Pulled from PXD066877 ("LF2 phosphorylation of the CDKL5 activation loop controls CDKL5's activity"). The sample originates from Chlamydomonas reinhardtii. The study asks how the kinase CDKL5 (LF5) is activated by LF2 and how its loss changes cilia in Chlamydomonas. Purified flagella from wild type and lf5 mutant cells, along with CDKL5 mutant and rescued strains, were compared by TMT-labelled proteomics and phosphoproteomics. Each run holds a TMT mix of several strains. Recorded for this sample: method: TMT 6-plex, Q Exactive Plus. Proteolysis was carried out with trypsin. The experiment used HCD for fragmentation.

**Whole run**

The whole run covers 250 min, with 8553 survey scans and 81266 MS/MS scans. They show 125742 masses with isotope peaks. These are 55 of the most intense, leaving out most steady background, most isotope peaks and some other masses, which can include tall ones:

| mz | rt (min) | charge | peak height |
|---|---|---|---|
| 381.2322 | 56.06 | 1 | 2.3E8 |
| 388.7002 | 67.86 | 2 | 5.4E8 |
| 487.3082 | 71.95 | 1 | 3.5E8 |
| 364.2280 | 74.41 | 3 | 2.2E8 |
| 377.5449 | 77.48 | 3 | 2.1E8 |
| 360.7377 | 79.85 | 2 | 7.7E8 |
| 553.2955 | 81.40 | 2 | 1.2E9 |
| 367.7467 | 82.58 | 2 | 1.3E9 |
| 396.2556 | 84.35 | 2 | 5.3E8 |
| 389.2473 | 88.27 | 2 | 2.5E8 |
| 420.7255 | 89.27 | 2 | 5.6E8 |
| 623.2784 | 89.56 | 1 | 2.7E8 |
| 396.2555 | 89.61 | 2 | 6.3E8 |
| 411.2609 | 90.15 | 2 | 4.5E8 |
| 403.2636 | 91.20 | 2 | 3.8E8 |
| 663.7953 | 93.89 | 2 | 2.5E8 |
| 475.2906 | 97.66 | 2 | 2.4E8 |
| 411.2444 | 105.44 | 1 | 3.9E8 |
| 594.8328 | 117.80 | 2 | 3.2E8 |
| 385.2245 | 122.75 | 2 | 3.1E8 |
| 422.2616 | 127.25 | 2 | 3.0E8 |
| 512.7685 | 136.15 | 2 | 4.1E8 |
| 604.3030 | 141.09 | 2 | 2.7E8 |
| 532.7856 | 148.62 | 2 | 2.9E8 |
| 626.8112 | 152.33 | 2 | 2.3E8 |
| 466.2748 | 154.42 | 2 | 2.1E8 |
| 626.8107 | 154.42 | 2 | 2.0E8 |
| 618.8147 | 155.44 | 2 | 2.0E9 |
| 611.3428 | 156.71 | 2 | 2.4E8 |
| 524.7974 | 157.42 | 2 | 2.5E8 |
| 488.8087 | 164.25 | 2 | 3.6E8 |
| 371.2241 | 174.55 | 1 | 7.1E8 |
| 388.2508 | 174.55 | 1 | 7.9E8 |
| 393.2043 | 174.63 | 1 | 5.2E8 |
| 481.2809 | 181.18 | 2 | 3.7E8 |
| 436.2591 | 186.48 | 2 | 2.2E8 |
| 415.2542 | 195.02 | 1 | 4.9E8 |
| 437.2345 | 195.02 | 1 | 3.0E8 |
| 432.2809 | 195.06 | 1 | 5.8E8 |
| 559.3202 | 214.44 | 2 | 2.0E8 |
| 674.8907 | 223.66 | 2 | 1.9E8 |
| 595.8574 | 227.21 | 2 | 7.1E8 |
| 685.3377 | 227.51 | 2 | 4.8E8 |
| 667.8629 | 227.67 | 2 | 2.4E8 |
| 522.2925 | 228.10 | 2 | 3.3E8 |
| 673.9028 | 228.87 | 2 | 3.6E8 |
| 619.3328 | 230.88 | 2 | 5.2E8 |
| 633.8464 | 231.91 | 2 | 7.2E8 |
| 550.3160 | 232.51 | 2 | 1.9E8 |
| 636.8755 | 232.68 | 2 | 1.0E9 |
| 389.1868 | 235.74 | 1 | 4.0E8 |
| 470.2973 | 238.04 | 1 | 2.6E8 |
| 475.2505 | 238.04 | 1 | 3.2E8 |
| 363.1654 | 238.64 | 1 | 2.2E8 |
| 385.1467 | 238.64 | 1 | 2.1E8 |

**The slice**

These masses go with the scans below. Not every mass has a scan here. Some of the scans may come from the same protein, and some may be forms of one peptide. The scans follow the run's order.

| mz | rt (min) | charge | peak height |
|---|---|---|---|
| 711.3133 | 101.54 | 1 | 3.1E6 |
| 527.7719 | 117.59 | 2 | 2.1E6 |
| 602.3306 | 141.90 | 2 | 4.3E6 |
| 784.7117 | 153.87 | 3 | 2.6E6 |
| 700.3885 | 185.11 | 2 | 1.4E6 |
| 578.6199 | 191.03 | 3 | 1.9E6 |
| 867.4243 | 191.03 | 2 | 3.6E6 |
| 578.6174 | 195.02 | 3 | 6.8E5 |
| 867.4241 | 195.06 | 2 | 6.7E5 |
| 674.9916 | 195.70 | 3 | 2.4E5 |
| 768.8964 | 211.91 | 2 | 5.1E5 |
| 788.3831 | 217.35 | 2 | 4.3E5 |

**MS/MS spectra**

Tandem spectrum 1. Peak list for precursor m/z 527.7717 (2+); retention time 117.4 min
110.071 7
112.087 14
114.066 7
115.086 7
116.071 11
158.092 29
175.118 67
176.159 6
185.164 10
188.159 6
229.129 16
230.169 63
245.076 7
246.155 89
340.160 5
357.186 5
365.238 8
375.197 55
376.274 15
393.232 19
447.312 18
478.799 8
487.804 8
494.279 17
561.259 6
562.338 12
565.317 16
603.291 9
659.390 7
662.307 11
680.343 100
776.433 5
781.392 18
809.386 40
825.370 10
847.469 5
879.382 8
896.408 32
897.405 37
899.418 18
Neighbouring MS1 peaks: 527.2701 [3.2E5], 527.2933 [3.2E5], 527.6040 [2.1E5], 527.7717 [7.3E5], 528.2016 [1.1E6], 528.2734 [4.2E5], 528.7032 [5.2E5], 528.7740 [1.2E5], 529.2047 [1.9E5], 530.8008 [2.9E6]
Assigned peaks:
175.118: y1+ +R
246.155: y2+ +A
375.197: y3+ +E
561.259: y5+ +AD
662.307: y6+ +T
393.232: b1+ +[+229.1629]-Y
494.279: b2+ +T
565.317: b3+ +A
680.343: b4+ +D
809.386: b5+ +E
158.092: y1-NH3+
229.129: y2-NH3+
357.186: y3-H2O+
365.238: a1+
781.392: a5+
245.076: internal-DE
112.087: imm. R-NH3
230.169: intact tag
ID: [+229.1629]-YTADEAR
Confidence: confident
Other contenders: none close
Protein: Uncharacterized protein (CHLRE_02g103550v5, A8I4H4)

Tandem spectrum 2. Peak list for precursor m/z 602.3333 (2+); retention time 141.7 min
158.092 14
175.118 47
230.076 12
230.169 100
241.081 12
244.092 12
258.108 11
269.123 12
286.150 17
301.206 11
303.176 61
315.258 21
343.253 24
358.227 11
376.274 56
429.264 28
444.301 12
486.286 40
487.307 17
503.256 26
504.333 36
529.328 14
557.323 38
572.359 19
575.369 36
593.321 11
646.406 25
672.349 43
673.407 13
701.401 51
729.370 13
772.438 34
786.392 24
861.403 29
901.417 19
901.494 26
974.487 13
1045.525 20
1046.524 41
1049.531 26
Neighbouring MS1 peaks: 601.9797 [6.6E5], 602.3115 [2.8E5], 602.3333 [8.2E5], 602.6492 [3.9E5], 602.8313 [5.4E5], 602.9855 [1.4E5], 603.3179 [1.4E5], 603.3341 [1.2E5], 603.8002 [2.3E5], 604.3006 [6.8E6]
Assigned peaks:
175.118: y1+ +R
303.176: y2+ +Q
503.256: y4+ +AE
861.403: y7+ +TQE
343.253: b1+ +[+229.1629]-L
444.301: b2+ +T
572.359: b3+ +Q
701.401: b4+ +E
772.438: b5+ +A
158.092: y1-NH3+
286.150: y2-NH3+
315.258: a1+
673.407: a4+
593.321: p-H2O++
230.169: intact tag
ID: [+229.1629]-LTQEAEQR
Confidence: confident
Other contenders: none close
Protein: Uncharacterized protein (CHLRE_03g156700v5, A0A2K3DW27)
Probably co-isolated: [+229.1629]-AGAGADGGDQEAAQK[+229.1629], 3+, precursor 601.98. Ions: b2+ 358.227, y1+ 376.274, b3+ 429.264, b4+ 486.286, y2+ 504.333, b5+ 557.323, y3+ 575.369, y4+ 646.406, b6+ 672.349, b7+ 729.370, b8+ 786.392, b9+ 901.417

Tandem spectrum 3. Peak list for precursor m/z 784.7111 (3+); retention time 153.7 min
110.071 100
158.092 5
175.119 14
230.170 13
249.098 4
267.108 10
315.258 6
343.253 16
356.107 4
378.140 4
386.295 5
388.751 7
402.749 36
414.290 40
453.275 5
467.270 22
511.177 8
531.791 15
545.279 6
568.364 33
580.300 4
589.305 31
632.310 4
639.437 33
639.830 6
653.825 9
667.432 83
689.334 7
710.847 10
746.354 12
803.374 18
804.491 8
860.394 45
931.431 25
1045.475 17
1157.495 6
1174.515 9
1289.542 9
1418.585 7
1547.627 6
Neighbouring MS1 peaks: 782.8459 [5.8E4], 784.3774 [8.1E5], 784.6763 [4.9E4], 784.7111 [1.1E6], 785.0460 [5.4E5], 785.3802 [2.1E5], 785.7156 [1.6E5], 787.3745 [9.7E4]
Assigned peaks:
175.119: y1+ +R
545.279: y6+
632.310: y7+ +S
689.334: y8+ +G
746.354: y9+ +G
803.374: y10+ +G
860.394: y11+ +G
931.431: y12+ +A
1045.475: y13+ +N
1174.515: y14+ +E
1289.542: y15+ +D
1418.585: y16+ +E
1547.627: y17+ +E
343.253: b1+ +[+229.1629]-L
414.290: b2+ +A
568.364: b4+ +PG
667.432: b5+ +V
804.491: b6+ +H
402.749: b6++
467.270: b7++ +E
531.791: b8++ +E
589.305: b9++ +D
653.825: b10++ +E
710.847: b11++ +N
158.092: y1-NH3+
1157.495: y14-NH3+
580.300: b9-H2O++
315.258: a1+
386.295: a2+
639.437: a5+
249.098: internal-HE-H2O
267.108: internal-HE
511.177: internal-HEED
110.071: imm. H
230.170: intact tag
ID: [+229.1629]-LAPGVHEEDENAGGGGSGGGAQR at M+1
Confidence: confident
Other contenders: none close
Protein: Uncharacterized protein (CHLRE_03g156700v5, A0A2K3DW27)

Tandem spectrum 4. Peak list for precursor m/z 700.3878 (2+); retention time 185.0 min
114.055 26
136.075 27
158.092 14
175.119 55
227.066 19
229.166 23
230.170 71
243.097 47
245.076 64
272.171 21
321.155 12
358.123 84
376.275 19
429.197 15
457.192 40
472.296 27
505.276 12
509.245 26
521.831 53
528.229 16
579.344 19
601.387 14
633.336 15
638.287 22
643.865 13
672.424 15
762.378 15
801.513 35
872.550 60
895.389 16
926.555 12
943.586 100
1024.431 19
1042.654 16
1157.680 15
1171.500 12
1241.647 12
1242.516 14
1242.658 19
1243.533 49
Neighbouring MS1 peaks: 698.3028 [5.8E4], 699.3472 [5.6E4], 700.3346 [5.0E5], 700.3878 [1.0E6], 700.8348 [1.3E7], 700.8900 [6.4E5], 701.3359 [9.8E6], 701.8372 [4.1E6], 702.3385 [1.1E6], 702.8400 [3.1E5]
Assigned peaks:
175.119: y1+ +R
272.171: y2+ +P
801.513: y5+ +TAK[+229.1629]
872.550: y6+ +A
943.586: y7+ +A
472.296: y7++
1042.654: y8+ +V
521.831: y8++
1157.680: y9+ +D
579.344: y9++
643.865: y10++ +E
114.055: b1+ +[+42.0106]-A
243.097: b2+ +E
358.123: b3+ +D
457.192: b4+ +V
528.229: b5+ +A
158.092: y1-NH3+
926.555: y7-NH3+
429.197: a4+
227.066: internal-ED-H2O
245.076: internal-ED
601.387: internal-ATAK[+229.1629]
230.170: intact tag
ID: [+42.0106]-AEDVAATAK[+229.1629]PR
Confidence: confident
Other contenders: none close
Protein: Diphthine--ammonia ligase (CHLRE_03g144767v5, A8J349)
Probably co-isolated: [+229.1629]-FEQEEGNYR, 2+, precursor 700.83. Ions: y4+ 509.245, y5+ 638.287, y7+ 895.389, y8+ 1024.431

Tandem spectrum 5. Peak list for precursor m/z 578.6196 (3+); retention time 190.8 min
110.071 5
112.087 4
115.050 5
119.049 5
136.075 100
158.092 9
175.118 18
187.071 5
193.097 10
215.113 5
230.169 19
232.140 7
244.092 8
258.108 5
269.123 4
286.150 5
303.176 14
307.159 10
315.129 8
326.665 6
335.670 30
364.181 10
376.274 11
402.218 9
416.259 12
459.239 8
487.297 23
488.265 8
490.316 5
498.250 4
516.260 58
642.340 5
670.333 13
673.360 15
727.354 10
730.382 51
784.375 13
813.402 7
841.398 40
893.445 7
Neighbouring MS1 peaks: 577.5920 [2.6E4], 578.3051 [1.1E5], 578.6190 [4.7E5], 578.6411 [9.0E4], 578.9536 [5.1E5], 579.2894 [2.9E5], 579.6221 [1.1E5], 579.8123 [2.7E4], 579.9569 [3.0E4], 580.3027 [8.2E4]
Assigned peaks:
175.118: y1+ +R
232.140: y2+ +G
303.176: y3+ +A
416.259: y4+ +L
487.297: y5+ +A
673.360: y7+ +GE
730.382: y8+ +G
893.445: y9+ +Y
402.218: b2+ +[+229.1629]-GD
459.239: b3+ +G
516.260: b4+ +G
670.333: b6+ +PG
727.354: b7+ +G
784.375: b8+ +G
841.398: b9+ +G
158.092: y1-NH3+
215.113: y2-NH3+
286.150: y3-NH3+
498.250: b4-H2O+
488.265: a4+
642.340: a6+
813.402: a9+
115.050: internal-GG
187.071: internal-GE
244.092: internal-GGE
258.108: internal-GEA
269.123: internal-GGPG
315.129: internal-GGEA
112.087: imm. R-NH3
136.075: imm. Y
230.169: intact tag
ID: [+229.1629]-GDGGPGGGGYGGEALAGR
Confidence: confident
Other contenders: none close
Protein: Uncharacterized protein (CHLRE_01g025600v5, A0A2K3E6D0)

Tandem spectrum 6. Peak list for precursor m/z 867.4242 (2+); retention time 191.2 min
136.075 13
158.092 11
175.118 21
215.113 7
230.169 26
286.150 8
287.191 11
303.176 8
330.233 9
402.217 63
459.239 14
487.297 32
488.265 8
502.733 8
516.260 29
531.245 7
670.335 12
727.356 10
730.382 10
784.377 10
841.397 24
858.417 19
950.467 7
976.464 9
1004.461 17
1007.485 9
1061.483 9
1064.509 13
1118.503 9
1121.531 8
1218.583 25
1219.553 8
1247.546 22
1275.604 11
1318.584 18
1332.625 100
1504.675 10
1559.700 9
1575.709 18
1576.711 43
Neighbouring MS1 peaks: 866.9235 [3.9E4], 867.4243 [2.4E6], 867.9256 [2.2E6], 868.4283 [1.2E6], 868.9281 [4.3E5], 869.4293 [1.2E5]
The same neutral mass as scan 5, in a different charge state and at about the same time. Shared peaks include scan 5's b6+, b7+, b8+, b9+, y1+, y3+, y5+ and y8+.
Assigned peaks:
175.118: y1+ +R
303.176: y3+ +AG
487.297: y5+ +AL
730.382: y8+ +GGE
950.467: y10+ +GY
1007.485: y11+ +G
1064.509: y12+ +G
1121.531: y13+ +G
1218.583: y14+ +P
1275.604: y15+ +G
1332.625: y16+ +G
287.191: b1+ +[+229.1629]-G
402.217: b2+ +D
459.239: b3+ +G
516.260: b4+ +G
670.335: b6+ +PG
727.356: b7+ +G
784.377: b8+ +G
841.397: b9+ +G
1004.461: b10+ +Y
1061.483: b11+ +G
1118.503: b12+ +G
1247.546: b13+ +E
1318.584: b14+ +A
158.092: y1-NH3+
215.113: y2-NH3+
286.150: y3-NH3+
488.265: a4+
976.464: a10+
1219.553: a13+
858.417: p-H2O++
136.075: imm. Y
230.169: intact tag
ID: [+229.1629]-GDGGPGGGGYGGEALAGR
Confidence: confident
Other contenders: none close
Protein: Uncharacterized protein (CHLRE_01g025600v5, A0A2K3E6D0)

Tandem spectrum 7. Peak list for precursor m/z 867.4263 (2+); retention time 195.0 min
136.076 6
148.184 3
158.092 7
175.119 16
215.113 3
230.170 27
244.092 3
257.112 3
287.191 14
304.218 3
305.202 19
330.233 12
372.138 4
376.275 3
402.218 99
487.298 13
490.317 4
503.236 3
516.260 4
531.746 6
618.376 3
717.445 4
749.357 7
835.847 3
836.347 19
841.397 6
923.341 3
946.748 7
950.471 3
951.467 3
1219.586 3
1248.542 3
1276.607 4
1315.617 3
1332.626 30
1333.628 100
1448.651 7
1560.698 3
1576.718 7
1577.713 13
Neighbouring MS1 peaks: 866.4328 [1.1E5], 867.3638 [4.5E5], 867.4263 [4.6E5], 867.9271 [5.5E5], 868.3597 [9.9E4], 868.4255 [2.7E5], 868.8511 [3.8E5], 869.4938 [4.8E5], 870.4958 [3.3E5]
The same neutral mass as scan 5, in a different charge state, but 4 min later. Shared peaks include that scan's b2+, b4+, b9+, y1+ and y5+.
Assigned peaks:
175.119: y1+ +R
487.298: y5+
950.471: y10+
1332.626: y16+
287.191: b1+ +[+229.1629]-G
402.218: b2+ +D
516.260: b4+ +GG
841.397: b9+
158.092: y1-NH3+
215.113: y2-NH3+
244.092: internal-GGE
136.076: imm. Y
230.170: intact tag
951.467: y10+ iso1
ID: [+229.1629]-GDGGPGGGGYGGEALAGR
Confidence: fairly confident
Other contenders: none close
Protein: Uncharacterized protein (CHLRE_01g025600v5, A0A2K3E6D0)

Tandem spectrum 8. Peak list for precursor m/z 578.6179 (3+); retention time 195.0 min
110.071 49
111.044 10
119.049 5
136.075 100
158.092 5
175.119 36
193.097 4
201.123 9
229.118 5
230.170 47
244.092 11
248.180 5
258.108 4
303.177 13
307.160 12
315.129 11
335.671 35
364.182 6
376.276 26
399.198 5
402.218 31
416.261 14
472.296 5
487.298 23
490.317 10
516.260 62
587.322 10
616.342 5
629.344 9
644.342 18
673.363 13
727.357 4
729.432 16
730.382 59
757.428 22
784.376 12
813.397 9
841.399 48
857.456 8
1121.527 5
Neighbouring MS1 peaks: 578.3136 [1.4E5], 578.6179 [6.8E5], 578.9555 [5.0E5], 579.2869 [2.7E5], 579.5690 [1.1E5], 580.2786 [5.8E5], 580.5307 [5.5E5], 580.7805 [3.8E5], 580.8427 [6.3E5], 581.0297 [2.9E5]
The same neutral mass as scan 6, at another charge, but 4 min later. Shared peaks include that scan's b7+, b8+, b9+, y1+, y3+, y5+, y8+ and y13+.
Assigned peaks:
175.119: y1+ +R
303.177: y3+ +AG
416.261: y4+ +L
487.298: y5+ +A
616.342: y6+ +E
673.363: y7+ +G
730.382: y8+ +G
1121.527: y13+
402.218: b2+ +[+229.1629]-GD
516.260: b4+ +GG
727.357: b7+ +PGG
784.376: b8+ +G
841.399: b9+ +G
158.092: y1-NH3+
244.092: internal-GGE
258.108: internal-GEA
315.129: internal-GGEA
136.075: imm. Y
230.170: intact tag
ID: [+229.1629]-GDGGPGGGGYGGEALAGR
Confidence: confident
Other contenders: none close
Protein: Uncharacterized protein (CHLRE_01g025600v5, A0A2K3E6D0)

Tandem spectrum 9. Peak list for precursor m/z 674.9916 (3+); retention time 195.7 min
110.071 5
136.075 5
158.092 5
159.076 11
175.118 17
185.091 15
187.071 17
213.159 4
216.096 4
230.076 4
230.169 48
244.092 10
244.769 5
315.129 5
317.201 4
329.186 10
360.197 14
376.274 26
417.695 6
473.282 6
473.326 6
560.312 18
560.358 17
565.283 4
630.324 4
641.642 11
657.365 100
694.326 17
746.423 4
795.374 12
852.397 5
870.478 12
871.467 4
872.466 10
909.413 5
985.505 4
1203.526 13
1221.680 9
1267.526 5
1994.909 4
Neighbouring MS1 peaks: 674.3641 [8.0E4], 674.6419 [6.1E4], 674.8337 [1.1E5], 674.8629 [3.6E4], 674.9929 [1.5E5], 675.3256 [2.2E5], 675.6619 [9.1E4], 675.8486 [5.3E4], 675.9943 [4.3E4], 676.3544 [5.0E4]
Assigned peaks:
175.118: y1+ +R
360.197: y4+ +AGG
473.282: y5+ +I
560.312: y6+ +S
657.365: y7+ +P
329.186: y7++
870.478: y10+ +GGV
985.505: y11+ +D
317.201: b1+ +[+229.1629]-S
565.283: b3+ +M[+15.9949]T
694.326: b4+ +E
795.374: b5+ +T
852.397: b6+ +G
909.413: b7+ +G
1267.526: b11+
158.092: y1-NH3+
630.324: b4-CH4SO+
1203.526: b11-CH4SO+
159.076: internal-TG
185.091: internal-PS
187.071: internal-GE
216.096: internal-TGG
230.076: internal-DGG
244.092: internal-GGE
230.169: intact tag
ID: [+229.1629]-SM[+15.9949]TETGGEDGGVPSIAGGR
Confidence: confident
Other contenders: none close
Protein: Uncharacterized protein (CHLRE_03g156700v5, A0A2K3DW27)

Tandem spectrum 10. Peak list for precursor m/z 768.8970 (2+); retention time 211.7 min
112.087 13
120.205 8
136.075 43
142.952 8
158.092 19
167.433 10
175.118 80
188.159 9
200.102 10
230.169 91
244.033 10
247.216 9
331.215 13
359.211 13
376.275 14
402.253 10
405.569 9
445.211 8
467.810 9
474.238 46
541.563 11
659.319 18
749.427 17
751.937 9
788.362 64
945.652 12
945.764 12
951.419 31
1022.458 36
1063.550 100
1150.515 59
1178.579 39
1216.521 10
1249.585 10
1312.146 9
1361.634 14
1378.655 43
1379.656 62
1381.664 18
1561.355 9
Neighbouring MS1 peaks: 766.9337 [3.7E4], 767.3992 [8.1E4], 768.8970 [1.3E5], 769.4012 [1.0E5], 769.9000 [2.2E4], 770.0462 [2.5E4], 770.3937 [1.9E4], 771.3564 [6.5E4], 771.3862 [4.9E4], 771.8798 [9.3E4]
Assigned peaks:
175.118: y1+ +R
749.427: y6+
1063.550: y9+ +GQE
1178.579: y10+ +D
359.211: b1+ +[+229.1629]-E
474.238: b2+ +D
659.319: b4+ +GQ
788.362: b5+ +E
951.419: b6+ +Y
1022.458: b7+ +A
1150.515: b8+ +Q
1249.585: b9+ +V
158.092: y1-NH3+
331.215: a1+
200.102: internal-AQ
112.087: imm. R-NH3
136.075: imm. Y
230.169: intact tag
ID: [+229.1629]-EDGQEYAQVIR
Confidence: confident
Other contenders: none close
Protein: Uncharacterized protein (CHLRE_02g103550v5, A8I4H4)

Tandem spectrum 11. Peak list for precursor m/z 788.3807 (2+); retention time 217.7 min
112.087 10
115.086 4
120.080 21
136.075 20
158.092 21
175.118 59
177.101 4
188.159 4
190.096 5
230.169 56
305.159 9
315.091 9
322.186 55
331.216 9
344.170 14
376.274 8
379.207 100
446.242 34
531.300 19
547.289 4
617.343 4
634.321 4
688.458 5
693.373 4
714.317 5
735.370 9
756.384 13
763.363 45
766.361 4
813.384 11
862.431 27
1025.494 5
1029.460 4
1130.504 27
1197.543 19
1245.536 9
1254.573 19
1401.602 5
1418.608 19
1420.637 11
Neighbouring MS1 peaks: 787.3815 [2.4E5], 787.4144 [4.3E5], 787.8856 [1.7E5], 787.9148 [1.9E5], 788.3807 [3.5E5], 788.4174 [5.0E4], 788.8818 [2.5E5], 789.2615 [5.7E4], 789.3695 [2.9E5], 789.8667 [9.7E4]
Assigned peaks:
175.118: y1+ +R
322.186: y2+ +F
379.207: y3+ +G
714.317: y6+ +YGD
813.384: y7+ +V
1029.460: y9+ +SE
1130.504: y10+ +T
1245.536: y11+ +D
331.216: b1+ +[+229.1629]-T
446.242: b2+ +D
547.289: b3+ +T
634.321: b4+ +S
763.363: b5+ +E
862.431: b6+ +V
1025.494: b7+ +Y
1197.543: b9+ +GD
1254.573: b10+ +G
158.092: y1-NH3+
305.159: y2-NH3+
735.370: a5+
112.087: imm. R-NH3
120.080: imm. F
136.075: imm. Y
230.169: intact tag
ID: [+229.1629]-TDTSEVYGDGFR
Confidence: confident
Other contenders: none close
Protein: LIM zinc-binding domain-containing protein (CHLRE_10g424350v5, A0A2K3D9D8)

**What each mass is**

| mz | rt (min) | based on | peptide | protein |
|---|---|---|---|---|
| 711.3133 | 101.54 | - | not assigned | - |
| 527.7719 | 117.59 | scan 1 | [+229.1629]-YTADEAR | Uncharacterized protein (A8I4H4) |
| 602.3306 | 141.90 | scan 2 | [+229.1629]-LTQEAEQR | Uncharacterized protein (A0A2K3DW27) |
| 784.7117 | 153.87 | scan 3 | [+229.1629]-LAPGVHEEDENAGGGGSGGGAQR at M+1 | Uncharacterized protein (A0A2K3DW27) |
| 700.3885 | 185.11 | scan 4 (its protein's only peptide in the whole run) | [+42.0106]-AEDVAATAK[+229.1629]PR | Diphthine--ammonia ligase (A8J349) (rests on one peptide) |
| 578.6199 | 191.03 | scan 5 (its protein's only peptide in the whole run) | [+229.1629]-GDGGPGGGGYGGEALAGR | Uncharacterized protein (A0A2K3E6D0) (rests on one peptide) |
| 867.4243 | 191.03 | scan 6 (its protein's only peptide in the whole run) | [+229.1629]-GDGGPGGGGYGGEALAGR | Uncharacterized protein (A0A2K3E6D0) (rests on one peptide) |
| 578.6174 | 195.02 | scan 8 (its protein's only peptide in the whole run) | [+229.1629]-GDGGPGGGGYGGEALAGR | Uncharacterized protein (A0A2K3E6D0) (rests on one peptide) |
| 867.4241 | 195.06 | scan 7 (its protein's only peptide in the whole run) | [+229.1629]-GDGGPGGGGYGGEALAGR | Uncharacterized protein (A0A2K3E6D0) (rests on one peptide) |
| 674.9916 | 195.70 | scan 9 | [+229.1629]-SM[+15.9949]TETGGEDGGVPSIAGGR | Uncharacterized protein (A0A2K3DW27) |
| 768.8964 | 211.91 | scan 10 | [+229.1629]-EDGQEYAQVIR | Uncharacterized protein (A8I4H4) |
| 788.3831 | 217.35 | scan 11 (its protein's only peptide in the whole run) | [+229.1629]-TDTSEVYGDGFR | LIM zinc-binding domain-containing protein (A0A2K3D9D8) (rests on one peptide) |

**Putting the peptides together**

- Scans 1 and 10: 2 peptides of Uncharacterized protein (CHLRE_02g103550v5, A8I4H4). These scans cover residues 30-40 and 95-101 of its 141 residues.
- Scans 2, 3 and 9: 3 peptides of Uncharacterized protein (CHLRE_03g156700v5, A0A2K3DW27). These scans cover residues 1137-1144, 1233-1255 and 1622-1640 of its 1755 residues.